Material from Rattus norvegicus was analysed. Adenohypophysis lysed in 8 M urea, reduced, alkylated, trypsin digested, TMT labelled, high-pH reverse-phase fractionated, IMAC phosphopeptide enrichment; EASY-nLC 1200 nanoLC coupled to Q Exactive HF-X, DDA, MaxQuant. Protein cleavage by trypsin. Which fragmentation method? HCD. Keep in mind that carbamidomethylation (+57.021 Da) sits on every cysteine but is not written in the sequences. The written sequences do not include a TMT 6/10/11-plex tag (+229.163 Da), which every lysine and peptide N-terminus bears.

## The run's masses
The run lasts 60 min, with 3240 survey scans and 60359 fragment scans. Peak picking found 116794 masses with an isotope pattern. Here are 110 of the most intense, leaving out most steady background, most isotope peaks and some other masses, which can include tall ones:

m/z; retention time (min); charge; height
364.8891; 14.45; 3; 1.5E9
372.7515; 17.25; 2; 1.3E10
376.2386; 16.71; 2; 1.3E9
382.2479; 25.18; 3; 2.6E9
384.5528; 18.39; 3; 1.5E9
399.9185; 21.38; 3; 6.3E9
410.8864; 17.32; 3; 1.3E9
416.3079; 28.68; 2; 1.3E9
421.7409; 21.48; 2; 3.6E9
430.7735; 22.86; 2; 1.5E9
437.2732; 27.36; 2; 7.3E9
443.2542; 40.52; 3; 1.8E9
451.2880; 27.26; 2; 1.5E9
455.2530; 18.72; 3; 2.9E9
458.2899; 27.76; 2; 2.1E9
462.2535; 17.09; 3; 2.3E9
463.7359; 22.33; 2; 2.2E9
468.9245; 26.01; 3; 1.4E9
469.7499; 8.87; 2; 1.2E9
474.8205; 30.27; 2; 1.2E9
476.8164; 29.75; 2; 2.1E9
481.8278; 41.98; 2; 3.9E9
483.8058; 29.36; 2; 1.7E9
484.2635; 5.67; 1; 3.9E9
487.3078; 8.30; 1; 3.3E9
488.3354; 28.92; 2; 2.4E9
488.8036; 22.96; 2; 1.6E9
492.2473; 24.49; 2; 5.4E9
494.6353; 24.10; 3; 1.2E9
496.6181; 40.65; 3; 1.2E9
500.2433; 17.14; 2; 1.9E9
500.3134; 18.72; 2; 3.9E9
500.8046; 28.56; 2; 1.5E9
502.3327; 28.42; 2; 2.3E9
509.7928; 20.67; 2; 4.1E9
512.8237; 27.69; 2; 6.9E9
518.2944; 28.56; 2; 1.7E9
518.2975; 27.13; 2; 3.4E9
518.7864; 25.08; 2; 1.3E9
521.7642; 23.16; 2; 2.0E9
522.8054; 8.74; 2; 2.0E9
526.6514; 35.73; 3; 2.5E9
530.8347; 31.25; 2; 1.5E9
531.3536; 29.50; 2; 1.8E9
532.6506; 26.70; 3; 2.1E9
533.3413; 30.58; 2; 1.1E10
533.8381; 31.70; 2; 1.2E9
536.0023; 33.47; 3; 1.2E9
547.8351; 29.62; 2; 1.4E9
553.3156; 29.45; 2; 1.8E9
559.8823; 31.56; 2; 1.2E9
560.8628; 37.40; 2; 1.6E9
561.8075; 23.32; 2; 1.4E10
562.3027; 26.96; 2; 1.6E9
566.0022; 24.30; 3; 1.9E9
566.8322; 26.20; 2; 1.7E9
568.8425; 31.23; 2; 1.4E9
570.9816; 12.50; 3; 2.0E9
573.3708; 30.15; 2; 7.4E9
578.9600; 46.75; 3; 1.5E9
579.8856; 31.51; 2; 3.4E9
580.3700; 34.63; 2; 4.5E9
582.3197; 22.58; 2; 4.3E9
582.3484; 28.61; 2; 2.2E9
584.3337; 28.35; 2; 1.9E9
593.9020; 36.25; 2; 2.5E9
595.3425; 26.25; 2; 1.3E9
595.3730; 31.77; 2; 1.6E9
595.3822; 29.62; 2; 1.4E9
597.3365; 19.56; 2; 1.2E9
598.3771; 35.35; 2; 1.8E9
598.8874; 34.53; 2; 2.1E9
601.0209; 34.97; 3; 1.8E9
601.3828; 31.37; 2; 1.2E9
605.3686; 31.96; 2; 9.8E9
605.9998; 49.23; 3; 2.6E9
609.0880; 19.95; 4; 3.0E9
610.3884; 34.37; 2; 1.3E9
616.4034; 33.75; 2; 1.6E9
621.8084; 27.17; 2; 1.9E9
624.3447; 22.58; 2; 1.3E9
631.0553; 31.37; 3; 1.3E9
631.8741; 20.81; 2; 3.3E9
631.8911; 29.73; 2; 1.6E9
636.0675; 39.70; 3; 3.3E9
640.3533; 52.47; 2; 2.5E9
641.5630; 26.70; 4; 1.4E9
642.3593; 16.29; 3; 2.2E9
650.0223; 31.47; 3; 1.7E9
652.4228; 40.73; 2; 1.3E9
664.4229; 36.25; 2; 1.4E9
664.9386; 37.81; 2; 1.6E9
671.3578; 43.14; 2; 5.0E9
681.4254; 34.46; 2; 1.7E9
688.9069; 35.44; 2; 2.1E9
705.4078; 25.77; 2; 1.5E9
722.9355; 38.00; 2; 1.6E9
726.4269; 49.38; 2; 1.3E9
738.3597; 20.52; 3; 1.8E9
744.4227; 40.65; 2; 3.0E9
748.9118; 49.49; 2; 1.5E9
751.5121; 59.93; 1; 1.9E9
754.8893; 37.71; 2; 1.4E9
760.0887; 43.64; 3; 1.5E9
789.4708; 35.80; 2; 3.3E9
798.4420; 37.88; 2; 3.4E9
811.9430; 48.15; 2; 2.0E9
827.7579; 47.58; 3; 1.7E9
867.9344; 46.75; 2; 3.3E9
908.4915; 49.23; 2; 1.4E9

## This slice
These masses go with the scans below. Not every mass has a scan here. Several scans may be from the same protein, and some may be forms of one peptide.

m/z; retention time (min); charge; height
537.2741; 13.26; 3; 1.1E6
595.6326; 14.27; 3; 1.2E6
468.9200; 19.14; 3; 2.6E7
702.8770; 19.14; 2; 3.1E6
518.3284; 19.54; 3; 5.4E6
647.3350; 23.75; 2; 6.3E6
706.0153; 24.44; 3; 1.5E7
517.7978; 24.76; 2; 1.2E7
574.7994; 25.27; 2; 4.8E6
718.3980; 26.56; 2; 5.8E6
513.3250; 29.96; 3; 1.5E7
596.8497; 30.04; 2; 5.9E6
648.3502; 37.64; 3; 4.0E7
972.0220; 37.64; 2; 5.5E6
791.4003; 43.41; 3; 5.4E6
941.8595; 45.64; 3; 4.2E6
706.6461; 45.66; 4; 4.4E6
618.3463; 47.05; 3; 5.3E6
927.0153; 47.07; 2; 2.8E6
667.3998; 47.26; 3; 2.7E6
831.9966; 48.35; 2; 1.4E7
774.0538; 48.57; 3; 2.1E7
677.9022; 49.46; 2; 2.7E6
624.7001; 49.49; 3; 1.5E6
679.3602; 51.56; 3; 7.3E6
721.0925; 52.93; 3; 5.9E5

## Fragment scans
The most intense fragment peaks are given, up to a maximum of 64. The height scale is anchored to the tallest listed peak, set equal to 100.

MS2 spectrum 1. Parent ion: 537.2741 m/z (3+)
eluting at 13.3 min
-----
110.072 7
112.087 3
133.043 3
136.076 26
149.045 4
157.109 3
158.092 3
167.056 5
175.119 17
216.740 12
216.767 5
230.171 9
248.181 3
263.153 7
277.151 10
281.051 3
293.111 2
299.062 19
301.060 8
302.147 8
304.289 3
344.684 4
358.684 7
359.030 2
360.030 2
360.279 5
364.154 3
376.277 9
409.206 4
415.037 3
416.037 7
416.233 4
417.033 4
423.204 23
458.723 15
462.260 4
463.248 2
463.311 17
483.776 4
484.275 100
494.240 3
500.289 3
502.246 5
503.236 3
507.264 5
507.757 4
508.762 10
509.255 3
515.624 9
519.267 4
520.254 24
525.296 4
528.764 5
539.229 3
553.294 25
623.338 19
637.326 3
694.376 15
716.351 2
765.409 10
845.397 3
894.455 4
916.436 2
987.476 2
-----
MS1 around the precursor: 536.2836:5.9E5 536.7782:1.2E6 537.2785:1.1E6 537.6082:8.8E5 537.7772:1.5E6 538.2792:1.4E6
What each peak is:
376.277,y1 +K
463.311,y2 +S
623.338,y3 +C
694.376,y4 +A
765.409,y5 +A
894.455,y6 +E
416.233,b2 +EG
553.294,b3 +H
277.151,b3++
716.351,b4 +Y
358.684,b4++
845.397,b5 +E
423.204,b5++
916.436,b6 +A
458.723,b6++
987.476,b7 +A
494.240,b7++
520.254,y7-H2O++
525.296,a3
293.111,int(YE)
110.072,Imm-H
133.043,Imm-C(cam)
136.076,Imm-Y
230.171,whole tag
Candidate: EGHYEAACSK (prob. 0.99)
Protein: Intraflagellar transport protein 70B (Ift70b, B2RYD6) (or a close relative)

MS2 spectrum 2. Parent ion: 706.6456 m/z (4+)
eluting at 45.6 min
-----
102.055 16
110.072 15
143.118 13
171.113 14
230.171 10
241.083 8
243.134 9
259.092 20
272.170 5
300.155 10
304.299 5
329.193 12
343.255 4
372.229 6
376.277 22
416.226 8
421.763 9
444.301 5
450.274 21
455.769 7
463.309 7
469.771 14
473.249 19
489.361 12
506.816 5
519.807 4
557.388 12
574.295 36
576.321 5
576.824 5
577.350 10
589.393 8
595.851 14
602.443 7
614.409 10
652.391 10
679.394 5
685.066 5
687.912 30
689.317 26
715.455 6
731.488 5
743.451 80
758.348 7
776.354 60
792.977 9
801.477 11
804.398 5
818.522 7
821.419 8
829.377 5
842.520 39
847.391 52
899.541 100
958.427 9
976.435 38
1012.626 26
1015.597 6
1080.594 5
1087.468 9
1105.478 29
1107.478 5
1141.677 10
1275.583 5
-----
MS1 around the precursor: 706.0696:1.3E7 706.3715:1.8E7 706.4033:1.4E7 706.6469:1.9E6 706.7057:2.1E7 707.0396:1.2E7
What each peak is:
376.277,y1 +K
463.309,y2 +S
577.350,y3 +N
821.419,y5 +DE
595.851,b6++
652.391,b7++ +I
687.912,b8++ +A
792.977,b10++ +PL
842.520,b11++ +V
804.398,y5-NH3
679.394,b8-NH3++
102.055,Imm-E
230.171,whole tag
Candidate: KFAQEQIAPLVSTMDENSK (prob. 0.99)
Protein: Short/branched chain specific acyl-CoA dehydrogenase, mitochondrial (Acadsb, P70584)

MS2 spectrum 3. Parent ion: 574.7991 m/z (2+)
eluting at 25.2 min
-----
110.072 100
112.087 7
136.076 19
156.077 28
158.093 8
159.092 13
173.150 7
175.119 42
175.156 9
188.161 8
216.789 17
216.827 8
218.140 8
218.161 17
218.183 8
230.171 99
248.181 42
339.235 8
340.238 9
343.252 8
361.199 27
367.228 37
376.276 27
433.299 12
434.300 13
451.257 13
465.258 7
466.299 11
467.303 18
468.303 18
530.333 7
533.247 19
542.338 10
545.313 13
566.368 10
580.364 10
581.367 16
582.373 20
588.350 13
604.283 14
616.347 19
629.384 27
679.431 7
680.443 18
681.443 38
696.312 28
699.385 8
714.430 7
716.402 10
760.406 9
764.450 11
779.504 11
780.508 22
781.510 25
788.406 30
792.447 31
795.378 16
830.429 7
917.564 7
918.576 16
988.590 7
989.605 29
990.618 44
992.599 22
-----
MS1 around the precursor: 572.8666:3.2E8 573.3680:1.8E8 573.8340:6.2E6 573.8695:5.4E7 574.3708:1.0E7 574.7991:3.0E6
What each peak is:
175.119,y1 +R
361.199,y2 +W
604.283,y4 +NE
545.313,b3 +SID
788.406,b5 +NE
158.093,y1-NH3
760.406,a5
112.087,Imm-R-NH3
159.092,Imm-W
230.171,whole tag
Candidate: SIDNEWR (prob. 0.35); or other (prob. 0.65)
Protein: Vascular endothelial growth factor C (Vegfc, O35757), if the peptide is right
Probably mixed in: QTLGYHVYPTCR (3+, m/z 575.30): y4 533.247, b4 629.384, y5 696.312, b5 792.447, y6 795.378

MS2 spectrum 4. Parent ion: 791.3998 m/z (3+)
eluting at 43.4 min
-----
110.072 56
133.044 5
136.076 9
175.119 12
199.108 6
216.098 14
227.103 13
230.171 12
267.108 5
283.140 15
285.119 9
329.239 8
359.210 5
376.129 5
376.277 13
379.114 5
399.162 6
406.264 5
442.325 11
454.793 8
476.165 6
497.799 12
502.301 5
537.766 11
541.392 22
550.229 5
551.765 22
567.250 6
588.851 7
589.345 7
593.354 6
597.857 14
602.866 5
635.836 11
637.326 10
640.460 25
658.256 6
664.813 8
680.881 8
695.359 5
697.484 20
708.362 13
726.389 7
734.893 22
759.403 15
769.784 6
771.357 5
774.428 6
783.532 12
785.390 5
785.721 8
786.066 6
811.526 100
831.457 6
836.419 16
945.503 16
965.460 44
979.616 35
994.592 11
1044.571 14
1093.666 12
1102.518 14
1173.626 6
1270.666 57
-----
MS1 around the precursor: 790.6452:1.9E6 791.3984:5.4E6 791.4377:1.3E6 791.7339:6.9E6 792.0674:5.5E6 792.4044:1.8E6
What each peak is:
175.119,y1 +R
502.301,y4 +EVV
831.457,y7 +SLE
945.503,y8 +N
1044.571,y9 +V
1173.626,y10 +E
1270.666,y11 +P
635.836,y11++
359.210,b1 +E
637.326,b3 +MF
708.362,b4 +A
836.419,b5 +Q
965.460,b6 +E
1102.518,b7 +H
551.765,b7++
664.813,b9++ +PE
771.357,b11++ +VN
695.359,y12-H2O++
785.390,prec-H2O+++
785.721,prec-NH3+++
110.072,Imm-H
230.171,whole tag
Candidate: EMFAQEHPEVNSLEEVVR (prob. 0.99)
Protein: Malic enzyme (Me3, A0A0G2K4C6)

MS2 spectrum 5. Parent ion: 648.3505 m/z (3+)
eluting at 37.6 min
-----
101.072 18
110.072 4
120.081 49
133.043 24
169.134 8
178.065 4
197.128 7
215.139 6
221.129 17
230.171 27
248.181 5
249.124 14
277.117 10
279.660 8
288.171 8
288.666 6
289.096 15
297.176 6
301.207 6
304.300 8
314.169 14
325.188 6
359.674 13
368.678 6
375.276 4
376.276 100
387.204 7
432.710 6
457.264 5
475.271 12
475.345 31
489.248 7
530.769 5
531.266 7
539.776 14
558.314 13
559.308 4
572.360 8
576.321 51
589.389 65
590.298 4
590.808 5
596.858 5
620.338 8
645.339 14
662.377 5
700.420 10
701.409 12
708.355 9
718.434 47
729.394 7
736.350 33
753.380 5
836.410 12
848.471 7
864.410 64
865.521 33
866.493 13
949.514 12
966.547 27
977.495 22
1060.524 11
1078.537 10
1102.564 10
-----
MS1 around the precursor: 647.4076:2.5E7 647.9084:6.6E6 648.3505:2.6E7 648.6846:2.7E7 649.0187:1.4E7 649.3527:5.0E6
What each peak is:
376.276,y1 +K
475.345,y2 +V
589.389,y3 +N
718.434,y4 +E
966.547,y6 +TF
301.207,b1 +A
475.271,b3 +SS
576.321,b4 +T
736.350,b5 +C
864.410,b6 +Q
977.495,b7 +L
1078.537,b8 +T
572.360,y3-NH3
700.420,y4-H2O
701.409,y4-NH3
848.471,y5-NH3
949.514,y6-NH3
457.264,b3-H2O
558.314,b4-H2O
1060.524,b8-H2O
708.355,a5
836.410,a6
197.128,int(LT-H2O)
215.139,int(LT)
221.129,int(TF-CO)
249.124,int(TF)
277.117,int(FE)
289.096,int(CQ)
101.072,Imm-Q
120.081,Imm-F
133.043,Imm-C(cam)
230.171,whole tag
Candidate: ASSTCQLTFENVK (prob. 0.99)
Protein: Short/branched chain specific acyl-CoA dehydrogenase, mitochondrial (Acadsb, P70584)

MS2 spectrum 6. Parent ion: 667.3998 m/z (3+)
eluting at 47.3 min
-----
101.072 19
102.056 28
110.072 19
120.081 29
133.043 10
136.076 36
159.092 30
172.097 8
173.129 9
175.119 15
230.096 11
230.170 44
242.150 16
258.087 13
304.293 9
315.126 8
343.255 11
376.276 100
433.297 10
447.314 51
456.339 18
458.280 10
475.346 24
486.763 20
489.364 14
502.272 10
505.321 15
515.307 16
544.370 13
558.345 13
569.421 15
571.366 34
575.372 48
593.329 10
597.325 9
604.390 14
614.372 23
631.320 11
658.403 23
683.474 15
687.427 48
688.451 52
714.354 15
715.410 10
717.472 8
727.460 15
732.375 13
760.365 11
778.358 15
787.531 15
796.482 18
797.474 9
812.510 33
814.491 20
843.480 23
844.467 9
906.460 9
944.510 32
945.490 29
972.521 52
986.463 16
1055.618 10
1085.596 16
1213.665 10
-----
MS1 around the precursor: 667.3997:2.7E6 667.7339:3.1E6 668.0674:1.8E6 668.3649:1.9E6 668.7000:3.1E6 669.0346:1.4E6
What each peak is:
376.276,y1 +K
447.314,y2 +A
575.372,y3 +Q
688.451,y4 +L
787.531,y5 +V
458.280,b2 +DI
571.366,b3 +I
658.403,b4 +S
715.410,b5 +G
843.480,b6 +Q
972.521,b7 +E
1085.596,b8 +L
1213.665,b9 +Q
558.345,y3-NH3
687.427,a5
101.072,Imm-Q
102.056,Imm-E
230.170,whole tag
Candidate: DIISGQELQVLQAK (prob. 0.99)
Protein: Valine--tRNA ligase, mitochondrial (Vars2, Q6MG21)
Probably mixed in: LIINELSNVM[+15.9949]EANAAR (3+, m/z 668.37): y1 175.119, b2 456.339, y5 502.272, b3 569.421, y6 631.320, y7 778.358, b5 812.510

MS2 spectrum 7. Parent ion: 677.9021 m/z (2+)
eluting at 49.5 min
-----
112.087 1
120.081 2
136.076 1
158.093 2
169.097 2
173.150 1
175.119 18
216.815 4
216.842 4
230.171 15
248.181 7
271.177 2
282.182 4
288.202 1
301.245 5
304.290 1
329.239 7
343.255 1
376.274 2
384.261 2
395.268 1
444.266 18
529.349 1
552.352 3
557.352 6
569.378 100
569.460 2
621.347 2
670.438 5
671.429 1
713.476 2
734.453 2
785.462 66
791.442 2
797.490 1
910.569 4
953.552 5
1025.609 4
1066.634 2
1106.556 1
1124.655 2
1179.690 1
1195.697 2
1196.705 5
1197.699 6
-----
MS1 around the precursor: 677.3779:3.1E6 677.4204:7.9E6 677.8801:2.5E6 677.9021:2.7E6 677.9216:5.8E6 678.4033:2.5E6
What each peak is:
175.119,y1 +R
734.453,y6
343.255,b1 +L
621.347,b3 +YD
158.093,y1-NH3
112.087,Imm-R-NH3
136.076,Imm-Y
230.171,whole tag
Candidate: LYDLGLLYR (prob. 0.60); or LYDLGLYLR (prob. 0.05); or other (prob. 0.35)
These differ by one swap of neighbours.
Protein: Valine--tRNA ligase, mitochondrial (Vars2, Q6MG21), if the peptide is right
Probably mixed in: VDILDPALLR (2+, m/z 677.42): y2 288.202, b2 444.266, b3 557.352, y5 569.378, b4 670.438, b5 785.462, y7 797.490, y8 910.569, b7 953.552, b8 1066.634

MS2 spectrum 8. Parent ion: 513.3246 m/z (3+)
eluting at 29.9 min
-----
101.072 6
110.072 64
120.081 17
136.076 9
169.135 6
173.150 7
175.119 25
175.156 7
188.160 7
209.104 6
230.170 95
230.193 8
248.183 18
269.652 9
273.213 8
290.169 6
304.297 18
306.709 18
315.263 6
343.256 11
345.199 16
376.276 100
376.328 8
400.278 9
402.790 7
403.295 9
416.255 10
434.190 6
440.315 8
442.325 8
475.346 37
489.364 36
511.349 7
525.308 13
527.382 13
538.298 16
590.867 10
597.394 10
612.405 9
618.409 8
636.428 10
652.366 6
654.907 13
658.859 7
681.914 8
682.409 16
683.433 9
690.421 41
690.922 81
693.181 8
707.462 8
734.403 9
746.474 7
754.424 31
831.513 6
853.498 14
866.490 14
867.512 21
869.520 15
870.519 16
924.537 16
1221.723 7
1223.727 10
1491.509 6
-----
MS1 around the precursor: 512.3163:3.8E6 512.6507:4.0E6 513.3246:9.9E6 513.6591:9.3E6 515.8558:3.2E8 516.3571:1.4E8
What each peak is:
376.276,y1 +K
489.364,y2 +I
636.428,y3 +F
707.462,y4 +A
597.394,y6++ +KE
345.199,b1 +D
831.513,b3 +KE
416.255,b3++
525.308,b5++ +AF
120.081,Imm-F
230.170,whole tag
Candidate: DKEAFIK (prob. 0.95)
Protein: Malic enzyme (Me3, A0A0G2K4C6)

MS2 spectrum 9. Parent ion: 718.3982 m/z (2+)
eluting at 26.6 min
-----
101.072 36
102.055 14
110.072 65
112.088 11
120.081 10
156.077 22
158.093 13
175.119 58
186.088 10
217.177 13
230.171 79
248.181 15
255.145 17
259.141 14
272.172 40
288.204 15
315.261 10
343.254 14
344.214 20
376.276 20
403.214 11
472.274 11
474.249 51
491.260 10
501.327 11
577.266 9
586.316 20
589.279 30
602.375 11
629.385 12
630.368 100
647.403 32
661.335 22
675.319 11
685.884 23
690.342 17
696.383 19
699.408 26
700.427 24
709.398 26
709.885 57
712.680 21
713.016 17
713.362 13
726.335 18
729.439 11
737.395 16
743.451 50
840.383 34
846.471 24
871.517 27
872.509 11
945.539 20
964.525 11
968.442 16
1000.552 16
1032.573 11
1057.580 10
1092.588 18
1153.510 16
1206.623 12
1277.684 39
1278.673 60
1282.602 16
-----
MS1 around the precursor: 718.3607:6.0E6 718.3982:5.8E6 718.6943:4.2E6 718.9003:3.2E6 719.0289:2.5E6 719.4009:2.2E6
What each peak is:
175.119,y1 +R
491.260,y4 +SQT
737.395,y6 +FV
964.525,y8 +NI
1092.588,y9 +Q
344.214,b1 +N
472.274,b2 +Q
586.316,b3 +N
699.408,b4 +I
846.471,b5 +F
945.539,b6 +V
1032.573,b7 +S
158.093,y1-NH3
259.141,y2-NH3
474.249,y8-NH3++
709.398,prec-H2O++
709.885,prec-NH3++
101.072,Imm-Q
112.088,Imm-R-NH3
120.081,Imm-F
230.171,whole tag
Candidate: NQNIFVSQTR (prob. 0.99)
Protein: RNA binding motif protein 28 (Rbm28, D4A5K7)
Probably mixed in: LTGELQEGQQNHDAMPR (3+, m/z 718.36): y2 272.172, y3 403.214, b3 501.327, y5 589.279, b4 630.368, y6 726.335, b5 743.451, y7 840.383, b6 871.517, y8 968.442, b7 1000.552, b8 1057.580

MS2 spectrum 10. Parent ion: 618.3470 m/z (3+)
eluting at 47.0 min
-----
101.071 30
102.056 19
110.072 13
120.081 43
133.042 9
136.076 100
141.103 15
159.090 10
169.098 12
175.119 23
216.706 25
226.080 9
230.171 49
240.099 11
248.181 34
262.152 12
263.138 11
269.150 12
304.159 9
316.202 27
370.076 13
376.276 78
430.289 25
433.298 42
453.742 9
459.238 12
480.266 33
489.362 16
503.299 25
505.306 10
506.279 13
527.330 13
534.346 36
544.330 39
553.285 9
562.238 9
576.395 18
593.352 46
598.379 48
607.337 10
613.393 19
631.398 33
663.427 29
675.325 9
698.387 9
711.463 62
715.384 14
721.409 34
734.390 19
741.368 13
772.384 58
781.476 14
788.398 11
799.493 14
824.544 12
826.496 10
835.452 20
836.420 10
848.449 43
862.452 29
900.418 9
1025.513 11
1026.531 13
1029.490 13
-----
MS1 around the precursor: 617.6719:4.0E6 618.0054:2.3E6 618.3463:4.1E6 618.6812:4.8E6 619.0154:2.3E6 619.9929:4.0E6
What each peak is:
175.119,y1 +R
304.159,y2 +E
562.238,y4 +EE
675.325,y5 +L
772.384,y6 +P
1029.490,y8 +EQ
430.289,b2 +SI
527.330,b3 +P
598.379,b4 +A
711.463,b5 +I
824.544,b6 +I
101.071,Imm-Q
102.056,Imm-E
230.171,whole tag
Candidate: SIPAIIEQPLEEER (prob. 0.99)
Protein: Intraflagellar transport protein 70B (Ift70b, B2RYD6)

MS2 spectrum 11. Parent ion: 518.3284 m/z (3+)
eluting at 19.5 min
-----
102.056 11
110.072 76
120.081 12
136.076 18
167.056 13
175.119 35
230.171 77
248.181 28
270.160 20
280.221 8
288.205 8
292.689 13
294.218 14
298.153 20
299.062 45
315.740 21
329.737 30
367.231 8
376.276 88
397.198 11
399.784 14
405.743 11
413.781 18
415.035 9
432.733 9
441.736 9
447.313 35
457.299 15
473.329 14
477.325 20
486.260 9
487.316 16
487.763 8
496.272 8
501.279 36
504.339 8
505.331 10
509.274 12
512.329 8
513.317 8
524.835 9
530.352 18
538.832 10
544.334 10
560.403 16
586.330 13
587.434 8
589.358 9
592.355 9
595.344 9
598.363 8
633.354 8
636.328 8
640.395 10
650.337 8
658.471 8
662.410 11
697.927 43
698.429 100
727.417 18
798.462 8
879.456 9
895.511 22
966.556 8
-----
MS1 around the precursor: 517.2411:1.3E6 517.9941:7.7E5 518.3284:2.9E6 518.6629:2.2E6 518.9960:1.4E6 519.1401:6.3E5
What each peak is:
376.276,y1 +K
477.325,y2 +T
640.395,y3 +Y
727.417,y4 +S
798.462,y5 +A
895.511,y6 +P
966.556,y7 +A
587.434,b1 +K
294.218,b1++
658.471,b2 +A
329.737,b2++
413.781,b4++ +PA
457.299,b5++ +S
538.832,b6++ +Y
589.358,b7++ +T
512.329,prec-H2O+++
136.076,Imm-Y
230.171,whole tag
Candidate: KAPASYTK (prob. 0.99)
Protein: Vacuolar protein sorting-associated protein 53 homolog (Vps53, A6HGU5)

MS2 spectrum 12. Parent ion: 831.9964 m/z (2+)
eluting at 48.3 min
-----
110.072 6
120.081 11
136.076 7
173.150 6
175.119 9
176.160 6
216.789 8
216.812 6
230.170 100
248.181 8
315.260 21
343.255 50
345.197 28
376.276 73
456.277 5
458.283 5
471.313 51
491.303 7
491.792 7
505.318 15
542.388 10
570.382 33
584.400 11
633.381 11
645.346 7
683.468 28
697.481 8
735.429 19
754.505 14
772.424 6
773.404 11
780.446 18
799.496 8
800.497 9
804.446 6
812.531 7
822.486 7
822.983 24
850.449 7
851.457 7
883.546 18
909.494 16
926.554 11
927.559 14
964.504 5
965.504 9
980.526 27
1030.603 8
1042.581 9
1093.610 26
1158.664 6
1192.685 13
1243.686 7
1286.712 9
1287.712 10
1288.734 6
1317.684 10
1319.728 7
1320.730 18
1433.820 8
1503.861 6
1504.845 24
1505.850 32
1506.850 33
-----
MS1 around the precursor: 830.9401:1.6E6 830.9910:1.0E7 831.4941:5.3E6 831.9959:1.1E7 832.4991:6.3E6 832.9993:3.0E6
What each peak is:
376.276,y1 +K
505.318,y2 +E
633.381,y3 +Q
780.446,y4 +F
909.494,y5 +E
980.526,y6 +A
1093.610,y7 +L
1192.685,y8 +V
1320.730,y9 +Q
343.255,b1 +L
471.313,b2 +Q
570.382,b3 +V
683.468,b4 +L
754.505,b5 +A
883.546,b6 +E
1030.603,b7 +F
1158.664,b8 +Q
1287.712,b9 +E
315.260,a1
542.388,a3
822.983,prec-H2O++
120.081,Imm-F
230.170,whole tag
Candidate: LQVLAEFQEK (prob. 0.99)
Protein: Serine protease inhibitor A3N (Serpina3n, P09006) (or a close relative)

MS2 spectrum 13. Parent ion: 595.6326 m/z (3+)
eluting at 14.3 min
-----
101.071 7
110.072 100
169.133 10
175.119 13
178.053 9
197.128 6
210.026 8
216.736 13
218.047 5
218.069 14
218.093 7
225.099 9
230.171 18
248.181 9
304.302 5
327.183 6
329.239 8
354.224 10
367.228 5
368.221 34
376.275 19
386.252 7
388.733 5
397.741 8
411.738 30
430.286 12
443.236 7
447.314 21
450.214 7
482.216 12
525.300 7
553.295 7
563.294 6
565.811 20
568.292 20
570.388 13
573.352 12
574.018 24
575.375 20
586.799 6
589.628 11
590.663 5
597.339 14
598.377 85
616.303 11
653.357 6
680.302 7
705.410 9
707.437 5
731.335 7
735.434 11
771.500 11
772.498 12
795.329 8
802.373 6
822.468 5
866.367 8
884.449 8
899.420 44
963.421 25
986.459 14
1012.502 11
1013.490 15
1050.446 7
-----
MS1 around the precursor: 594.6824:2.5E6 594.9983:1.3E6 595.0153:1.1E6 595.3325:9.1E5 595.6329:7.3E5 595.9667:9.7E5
What each peak is:
175.119,y1 +R
680.302,y6
795.329,y7 +D
866.367,y8 +A
963.421,y9 +P
482.216,y9++
1050.446,y10 +S
329.239,b1 +V
430.286,b2 +T
598.377,b4 +PA
735.434,b5 +H
368.221,b5++
822.468,b6 +S
411.738,b6++
553.295,b9++ +PAD
616.303,y6-CH4SO
731.335,y7-CH4SO
802.373,y8-CH4SO
899.420,y9-CH4SO
450.214,y9-CH4SO++
986.459,y10-CH4SO
707.437,a5
589.628,prec-H2O+++
225.099,int(HS)
110.072,Imm-H
230.171,whole tag
Candidate: VTPAHSPADAEM[+15.9949]GTR (prob. 0.99)
Protein: Valine--tRNA ligase, mitochondrial (Vars2, Q6MG21)

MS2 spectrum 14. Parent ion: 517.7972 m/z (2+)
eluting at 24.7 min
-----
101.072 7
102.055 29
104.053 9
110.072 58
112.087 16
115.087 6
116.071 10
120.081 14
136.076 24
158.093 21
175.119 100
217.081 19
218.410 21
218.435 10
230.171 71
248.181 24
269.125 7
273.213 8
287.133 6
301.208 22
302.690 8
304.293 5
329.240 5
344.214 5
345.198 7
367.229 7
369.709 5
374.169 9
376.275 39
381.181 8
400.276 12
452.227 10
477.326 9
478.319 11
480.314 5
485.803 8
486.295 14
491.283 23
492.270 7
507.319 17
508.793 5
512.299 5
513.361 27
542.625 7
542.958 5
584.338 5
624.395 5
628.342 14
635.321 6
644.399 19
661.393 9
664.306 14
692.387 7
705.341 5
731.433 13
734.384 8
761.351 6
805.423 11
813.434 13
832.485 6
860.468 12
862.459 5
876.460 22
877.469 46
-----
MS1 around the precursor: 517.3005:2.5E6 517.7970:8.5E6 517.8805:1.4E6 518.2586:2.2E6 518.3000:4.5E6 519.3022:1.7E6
What each peak is:
175.119,y1 +R
635.321,y5
734.384,y6 +V
301.208,b1 +A
400.276,b2 +V
513.361,b3 +L
644.399,b4 +M
731.433,b5 +S
860.468,b6 +E
158.093,y1-NH3
287.133,y2-NH3
374.169,y3-NH3
273.213,a1
832.485,a6
508.793,prec-H2O++
102.055,Imm-E
104.053,Imm-M
112.087,Imm-R-NH3
230.171,whole tag
Candidate: AVLMSER (prob. 0.98)
Protein: Clustered mitochondria protein homolog (Cluh, A0A0U1RRV5)

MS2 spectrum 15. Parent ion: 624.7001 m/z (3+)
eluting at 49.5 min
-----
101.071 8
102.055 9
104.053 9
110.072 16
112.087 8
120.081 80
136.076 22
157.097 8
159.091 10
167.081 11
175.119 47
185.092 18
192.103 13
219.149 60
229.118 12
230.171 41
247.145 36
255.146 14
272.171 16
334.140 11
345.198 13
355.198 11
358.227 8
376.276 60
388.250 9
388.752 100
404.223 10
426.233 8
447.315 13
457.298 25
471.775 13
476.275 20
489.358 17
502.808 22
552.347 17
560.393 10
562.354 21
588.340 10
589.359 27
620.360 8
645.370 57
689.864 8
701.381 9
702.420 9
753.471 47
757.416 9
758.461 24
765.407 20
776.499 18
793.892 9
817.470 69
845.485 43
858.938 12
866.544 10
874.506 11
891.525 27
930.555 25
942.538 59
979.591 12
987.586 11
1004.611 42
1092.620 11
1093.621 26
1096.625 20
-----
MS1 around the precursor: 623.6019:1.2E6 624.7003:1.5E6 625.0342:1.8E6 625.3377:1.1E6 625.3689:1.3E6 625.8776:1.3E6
What each peak is:
175.119,y1 +R
645.370,y6
845.485,y8 +SI
942.538,y9 +P
471.775,y9++
476.275,b2 +M[+15.9949]V
589.359,b3 +L
817.470,b5 +LD
930.555,b6 +L
753.471,b5-CH4SO
1096.625,b8-H2O
355.198,int(PSIG)
101.071,Imm-Q
104.053,Imm-M
112.087,Imm-R-NH3
230.171,whole tag
Candidate: M[+15.9949]VLLDLPSIGSQVVR (prob. 0.99)
Protein: Vacuolar protein sorting-associated protein 53 homolog (Vps53, A6HGU5)

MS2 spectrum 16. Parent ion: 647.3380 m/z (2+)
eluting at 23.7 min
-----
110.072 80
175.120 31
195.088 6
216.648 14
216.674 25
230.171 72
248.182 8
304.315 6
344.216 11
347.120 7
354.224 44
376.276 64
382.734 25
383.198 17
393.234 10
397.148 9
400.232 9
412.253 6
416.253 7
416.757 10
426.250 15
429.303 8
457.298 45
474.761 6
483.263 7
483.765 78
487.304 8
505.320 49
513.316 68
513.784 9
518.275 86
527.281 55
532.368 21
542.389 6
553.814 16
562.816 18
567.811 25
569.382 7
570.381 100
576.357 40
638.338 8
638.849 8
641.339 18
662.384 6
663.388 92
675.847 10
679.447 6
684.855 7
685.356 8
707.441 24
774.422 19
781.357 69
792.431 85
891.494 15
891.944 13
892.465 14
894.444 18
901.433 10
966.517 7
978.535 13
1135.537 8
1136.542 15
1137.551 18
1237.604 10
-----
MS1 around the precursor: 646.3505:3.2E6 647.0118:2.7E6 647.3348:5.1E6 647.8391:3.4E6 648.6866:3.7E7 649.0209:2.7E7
What each peak is:
175.120,y1 +R
400.232,y4 +PGA
513.316,y5 +L
901.433,y9
393.234,b1 +Y
781.357,b5
894.444,b6 +L
638.338,prec-H2O++
230.171,whole tag
Candidate: YSEGDLPGAR (prob. 0.99)
Protein: Intraflagellar transport protein 70B (Ift70b, B2RYD6) (or a close relative)

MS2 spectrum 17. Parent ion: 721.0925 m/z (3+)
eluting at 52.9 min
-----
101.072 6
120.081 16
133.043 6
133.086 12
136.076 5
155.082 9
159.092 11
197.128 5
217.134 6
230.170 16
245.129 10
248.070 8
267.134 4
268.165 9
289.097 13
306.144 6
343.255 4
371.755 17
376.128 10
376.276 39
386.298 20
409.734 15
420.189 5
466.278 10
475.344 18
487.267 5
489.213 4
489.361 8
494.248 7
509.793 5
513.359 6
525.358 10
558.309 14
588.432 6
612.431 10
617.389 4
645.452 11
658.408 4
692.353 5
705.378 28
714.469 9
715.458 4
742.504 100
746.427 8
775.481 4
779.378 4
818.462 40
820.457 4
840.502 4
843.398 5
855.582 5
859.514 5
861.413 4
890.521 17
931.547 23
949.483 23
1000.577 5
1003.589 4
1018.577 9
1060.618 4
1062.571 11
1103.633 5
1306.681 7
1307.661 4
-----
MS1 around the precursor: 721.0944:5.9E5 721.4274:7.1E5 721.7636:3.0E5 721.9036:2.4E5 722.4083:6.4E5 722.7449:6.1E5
What each peak is:
376.276,y1 +K
475.344,y2 +V
588.432,y3 +L
645.452,y4 +G
742.504,y5 +P
371.755,y5++
855.582,y6 +I
487.267,b3 +DAA
558.309,b4 +A
705.378,b5 +F
818.462,b6 +L
931.547,b7 +L
1018.577,b8 +S
1000.577,b8-H2O
155.082,int(PG)
248.070,int(SC)
268.165,int(IPG)
289.097,int(CQ)
376.128,int(SCQ)
489.213,int(LSCQ)
101.072,Imm-Q
120.081,Imm-F
133.043,Imm-C(cam)
230.170,whole tag
Candidate: DAAAFLLSCQIPGLVK (prob. 0.90)
Protein: Clustered mitochondria protein homolog (Cluh, A0A0U1RRV5)

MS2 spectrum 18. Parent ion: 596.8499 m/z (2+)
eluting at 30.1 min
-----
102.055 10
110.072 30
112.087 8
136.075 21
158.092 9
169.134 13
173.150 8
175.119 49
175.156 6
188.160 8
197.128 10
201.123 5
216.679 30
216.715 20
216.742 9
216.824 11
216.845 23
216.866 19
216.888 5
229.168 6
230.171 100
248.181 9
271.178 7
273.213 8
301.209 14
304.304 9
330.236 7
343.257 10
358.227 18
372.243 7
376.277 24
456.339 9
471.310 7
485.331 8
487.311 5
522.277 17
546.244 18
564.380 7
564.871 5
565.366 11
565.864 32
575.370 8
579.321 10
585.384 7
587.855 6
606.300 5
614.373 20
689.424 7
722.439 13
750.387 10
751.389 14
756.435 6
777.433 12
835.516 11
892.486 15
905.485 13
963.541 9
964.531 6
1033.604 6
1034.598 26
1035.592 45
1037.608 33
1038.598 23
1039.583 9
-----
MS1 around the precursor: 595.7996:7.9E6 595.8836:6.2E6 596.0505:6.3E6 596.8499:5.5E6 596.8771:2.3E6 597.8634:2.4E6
What each peak is:
175.119,y1 +R
579.321,y4 +YQL
892.486,y7 +AIE
301.209,b1 +A
372.243,b2 +A
485.331,b3 +I
614.373,b4 +E
777.433,b5 +Y
905.485,b6 +Q
158.092,y1-NH3
271.178,y2-NH3
273.213,a1
102.055,Imm-E
112.087,Imm-R-NH3
136.075,Imm-Y
230.171,whole tag
Candidate: AAIEYQLR (prob. 0.99)
Protein: Intraflagellar transport protein 70B (Ift70b, B2RYD6) (or a close relative)

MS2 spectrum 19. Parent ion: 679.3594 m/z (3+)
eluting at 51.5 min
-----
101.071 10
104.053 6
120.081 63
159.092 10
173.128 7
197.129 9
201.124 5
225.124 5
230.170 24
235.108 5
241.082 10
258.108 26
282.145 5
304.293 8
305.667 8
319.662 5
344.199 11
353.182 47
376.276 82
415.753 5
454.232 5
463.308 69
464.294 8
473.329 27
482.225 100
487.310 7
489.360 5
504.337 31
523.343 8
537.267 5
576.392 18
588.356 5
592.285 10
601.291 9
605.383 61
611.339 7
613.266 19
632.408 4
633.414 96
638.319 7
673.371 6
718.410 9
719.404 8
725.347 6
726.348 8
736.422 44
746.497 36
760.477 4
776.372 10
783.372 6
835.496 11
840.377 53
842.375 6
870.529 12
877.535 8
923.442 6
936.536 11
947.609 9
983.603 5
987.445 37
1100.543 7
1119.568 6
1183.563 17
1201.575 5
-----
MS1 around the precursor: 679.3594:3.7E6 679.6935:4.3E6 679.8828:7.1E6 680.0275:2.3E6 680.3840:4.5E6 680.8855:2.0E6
What each peak is:
376.276,y1 +K
504.337,y2 +Q
605.383,y3 +T
736.422,y4 +M
835.496,y5 +V
936.536,y6 +T
638.319,b3 +M[+15.9949]NF
725.347,b4 +S
840.377,b5 +D
987.445,b6 +F
1100.543,b7 +L
1201.575,b8 +T
487.310,y2-NH3
588.356,y3-NH3
718.410,y4-H2O
719.404,y4-NH3
923.442,b6-CH4SO
1183.563,b8-H2O
101.071,Imm-Q
104.053,Imm-M
120.081,Imm-F
230.170,whole tag
Candidate: M[+15.9949]NFSDFLTVMTQK (prob. 0.99)
Protein: Centrin 2 (Cetn2, G3V9W0)

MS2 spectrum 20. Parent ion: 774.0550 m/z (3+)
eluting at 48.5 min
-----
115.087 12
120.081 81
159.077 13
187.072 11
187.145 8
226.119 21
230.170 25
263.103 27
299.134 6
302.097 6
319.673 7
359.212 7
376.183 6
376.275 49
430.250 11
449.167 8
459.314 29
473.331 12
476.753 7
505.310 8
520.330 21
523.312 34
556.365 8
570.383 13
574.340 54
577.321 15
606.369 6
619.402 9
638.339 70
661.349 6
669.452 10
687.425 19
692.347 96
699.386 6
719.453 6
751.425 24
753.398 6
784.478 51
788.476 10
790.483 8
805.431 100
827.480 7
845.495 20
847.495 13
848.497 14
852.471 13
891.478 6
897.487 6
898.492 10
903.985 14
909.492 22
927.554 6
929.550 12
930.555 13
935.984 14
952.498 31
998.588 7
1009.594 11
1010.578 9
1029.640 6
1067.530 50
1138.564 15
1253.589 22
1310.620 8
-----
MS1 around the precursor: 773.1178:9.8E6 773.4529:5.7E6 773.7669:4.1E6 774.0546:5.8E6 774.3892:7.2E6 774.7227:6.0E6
What each peak is:
376.275,y1 +K
523.312,y2 +M[+15.9949]
638.339,y3 +D
319.673,y3++
751.425,y4 +I
852.471,y5 +T
909.492,y6 +G
359.212,b1 +E
430.250,b2 +A
577.321,b3 +F
692.347,b4 +D
805.431,b5 +L
952.498,b6 +F
1067.530,b7 +D
1138.564,b8 +A
1253.589,b9 +D
1310.620,b10 +G
459.314,y2-CH4SO
574.340,y3-CH4SO
687.425,y4-CH4SO
788.476,y5-CH4SO
845.495,y6-CH4SO
891.478,y6-H2O
159.077,int(GT)
187.072,int(DA)
263.103,int(FD)
302.097,int(DAD)
449.167,int(FDAD)
120.081,Imm-F
230.170,whole tag
Candidate: EAFDLFDADGTGTIDM[+15.9949]K (prob. 0.99)
Protein: Centrin 2 (Cetn2, G3V9W0)
Probably mixed in: NVLLDPQLVPGGGASEM[+15.9949]AVAHALTEK (4+, m/z 773.68): b3 556.365, y3 606.369, b4 669.452, y4 719.453, b5 784.478, y5 790.483, y6 927.554, y7 998.588, b7 1009.594

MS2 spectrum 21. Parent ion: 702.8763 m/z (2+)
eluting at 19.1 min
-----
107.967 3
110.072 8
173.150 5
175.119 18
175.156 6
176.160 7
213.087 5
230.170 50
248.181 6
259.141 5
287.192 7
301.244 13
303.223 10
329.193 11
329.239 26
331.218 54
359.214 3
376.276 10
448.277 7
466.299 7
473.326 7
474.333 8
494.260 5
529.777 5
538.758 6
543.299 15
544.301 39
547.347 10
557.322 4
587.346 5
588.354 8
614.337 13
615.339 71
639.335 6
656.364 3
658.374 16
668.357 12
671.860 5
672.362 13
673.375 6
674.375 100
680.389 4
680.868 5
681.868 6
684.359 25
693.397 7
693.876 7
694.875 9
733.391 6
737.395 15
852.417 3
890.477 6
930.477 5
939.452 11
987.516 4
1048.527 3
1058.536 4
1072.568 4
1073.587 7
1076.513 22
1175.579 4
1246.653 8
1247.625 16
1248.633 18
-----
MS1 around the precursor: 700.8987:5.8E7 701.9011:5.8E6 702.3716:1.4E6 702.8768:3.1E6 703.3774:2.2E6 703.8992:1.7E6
What each peak is:
175.119,y1 +R
737.395,y7
852.417,y8 +D
939.452,y9 +S
1076.513,y10 +H
538.758,y10++
329.239,b1 +V
466.299,b2 +H
668.357,b4 +SD
987.516,b7 +FTA
494.260,b7++
529.777,b8++ +A
259.141,y2-NH3
329.193,y3-H2O
301.244,a1
693.876,prec-H2O++
110.072,Imm-H
230.170,whole tag
Candidate: VHSDFTAAATR (prob. 0.99)
Protein: Clustered mitochondria protein homolog (Cluh, A0A0U1RRV5)

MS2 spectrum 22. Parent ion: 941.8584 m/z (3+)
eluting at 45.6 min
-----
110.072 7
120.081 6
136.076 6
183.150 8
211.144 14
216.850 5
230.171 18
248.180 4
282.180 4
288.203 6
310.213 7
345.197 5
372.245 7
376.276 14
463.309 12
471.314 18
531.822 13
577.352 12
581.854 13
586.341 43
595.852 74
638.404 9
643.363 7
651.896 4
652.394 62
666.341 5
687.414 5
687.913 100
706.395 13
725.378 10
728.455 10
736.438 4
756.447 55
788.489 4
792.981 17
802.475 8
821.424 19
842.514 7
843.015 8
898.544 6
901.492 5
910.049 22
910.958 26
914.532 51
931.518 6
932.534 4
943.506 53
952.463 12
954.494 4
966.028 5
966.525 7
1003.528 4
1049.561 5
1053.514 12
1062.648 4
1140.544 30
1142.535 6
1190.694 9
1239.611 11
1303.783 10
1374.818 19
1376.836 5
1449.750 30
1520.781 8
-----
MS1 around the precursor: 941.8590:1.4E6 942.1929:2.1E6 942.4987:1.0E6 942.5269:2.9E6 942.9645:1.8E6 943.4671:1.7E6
Same neutral mass as scan 2, at another charge and at about the same time. Shared peaks include scan 2's b7++, b8++, b10++, b11++, y1, y2, y3 and y5.
What each peak is:
376.276,y1 +K
463.309,y2 +S
577.352,y3 +N
706.395,y4 +E
821.424,y5 +D
952.463,y6 +M
1053.514,y7 +T
1140.544,y8 +S
1239.611,y9 +V
1449.750,y11 +PL
725.378,y11++
1520.781,y12 +A
531.822,b5++
1190.694,b6 +Q
595.852,b6++
1303.783,b7 +I
652.394,b7++
1374.818,b8 +A
687.913,b8++
736.438,b9++ +P
792.981,b10++ +L
842.514,b11++ +V
183.150,int(PL-CO)
211.144,int(PL)
282.180,int(IAP)
310.213,int(PLV)
120.081,Imm-F
230.171,whole tag
843.015,b11++ M+1
Candidate: KFAQEQIAPLVSTMDENSK (prob. 0.99)
Protein: Short/branched chain specific acyl-CoA dehydrogenase, mitochondrial (Acadsb, P70584)

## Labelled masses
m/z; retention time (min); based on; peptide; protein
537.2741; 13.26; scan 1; EGHYEAACSK; Ift70b (or a close relative)
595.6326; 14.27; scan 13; VTPAHSPADAEM[+15.9949]GTR; Vars2
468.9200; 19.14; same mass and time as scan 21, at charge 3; VHSDFTAAATR; Cluh
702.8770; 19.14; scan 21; VHSDFTAAATR; Cluh
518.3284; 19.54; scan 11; KAPASYTK; Vps53
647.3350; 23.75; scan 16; YSEGDLPGAR; Ift70b (or a close relative)
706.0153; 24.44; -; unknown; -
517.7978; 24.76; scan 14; AVLMSER; Cluh
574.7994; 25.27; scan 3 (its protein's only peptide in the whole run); SIDNEWR (only a guess); Vegfc, if the peptide is right (rests on one peptide)
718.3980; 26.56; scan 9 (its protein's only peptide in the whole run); NQNIFVSQTR; Rbm28 (rests on one peptide)
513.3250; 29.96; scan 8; DKEAFIK; Me3
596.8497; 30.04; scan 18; AAIEYQLR; Ift70b (or a close relative)
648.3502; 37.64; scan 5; ASSTCQLTFENVK; Acadsb
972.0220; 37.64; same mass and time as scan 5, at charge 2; ASSTCQLTFENVK; Acadsb
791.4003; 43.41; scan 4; EMFAQEHPEVNSLEEVVR; Me3
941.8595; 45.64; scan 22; KFAQEQIAPLVSTMDENSK; Acadsb
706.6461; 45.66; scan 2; KFAQEQIAPLVSTMDENSK; Acadsb
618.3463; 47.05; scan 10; SIPAIIEQPLEEER; Ift70b
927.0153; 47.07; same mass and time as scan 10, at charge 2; SIPAIIEQPLEEER; Ift70b
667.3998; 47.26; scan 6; DIISGQELQVLQAK; Vars2
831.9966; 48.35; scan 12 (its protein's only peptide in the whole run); LQVLAEFQEK; Serpina3n (or a close relative) (rests on one peptide)
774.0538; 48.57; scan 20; EAFDLFDADGTGTIDM[+15.9949]K; Cetn2
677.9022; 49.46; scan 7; LYDLGLLYR (uncertain); Vars2, if the peptide is right
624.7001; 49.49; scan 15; M[+15.9949]VLLDLPSIGSQVVR; Vps53
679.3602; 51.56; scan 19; M[+15.9949]NFSDFLTVMTQK; Cetn2
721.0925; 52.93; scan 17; DAAAFLLSCQIPGLVK; Cluh

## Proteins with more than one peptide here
- Scans 1, 10, 16 and 18: 4 peptides of Intraflagellar transport protein 70B (Ift70b, B2RYD6). These scans cover residues 123-132, 166-175, 257-264 and 624-637 of its 664 residues. 3 of the peptides could also come from a close relative.
- Scans 2, 5 and 22: 2 peptides of Short/branched chain specific acyl-CoA dehydrogenase, mitochondrial (Acadsb, P70584). These scans cover residues 70-88 and 257-269 of its 432 residues.
- Scans 4 and 8: 2 peptides of Malic enzyme (Me3, A0A0G2K4C6). These scans cover residues 441-458 and 624-630 of its 658 residues.
- Scans 6 and 13: 2 peptides of Valine--tRNA ligase, mitochondrial (Vars2, Q6MG21). These scans cover residues 393-407 and 672-685 of its 1065 residues. Scan 7 may belong here too.
- Scans 11 and 15: 2 peptides of Vacuolar protein sorting-associated protein 53 homolog (Vps53, A6HGU5). These scans cover residues 705-727 of its 832 residues.
- Scans 14, 17 and 21: 3 peptides of Clustered mitochondria protein homolog (Cluh, A0A0U1RRV5). These scans cover residues 423-433, 785-800 and 1086-1092 of its 1349 residues.
- Scans 19 and 20: 2 peptides of Centrin 2 (Cetn2, G3V9W0). These scans cover residues 198-214 and 247-259 of its 335 residues.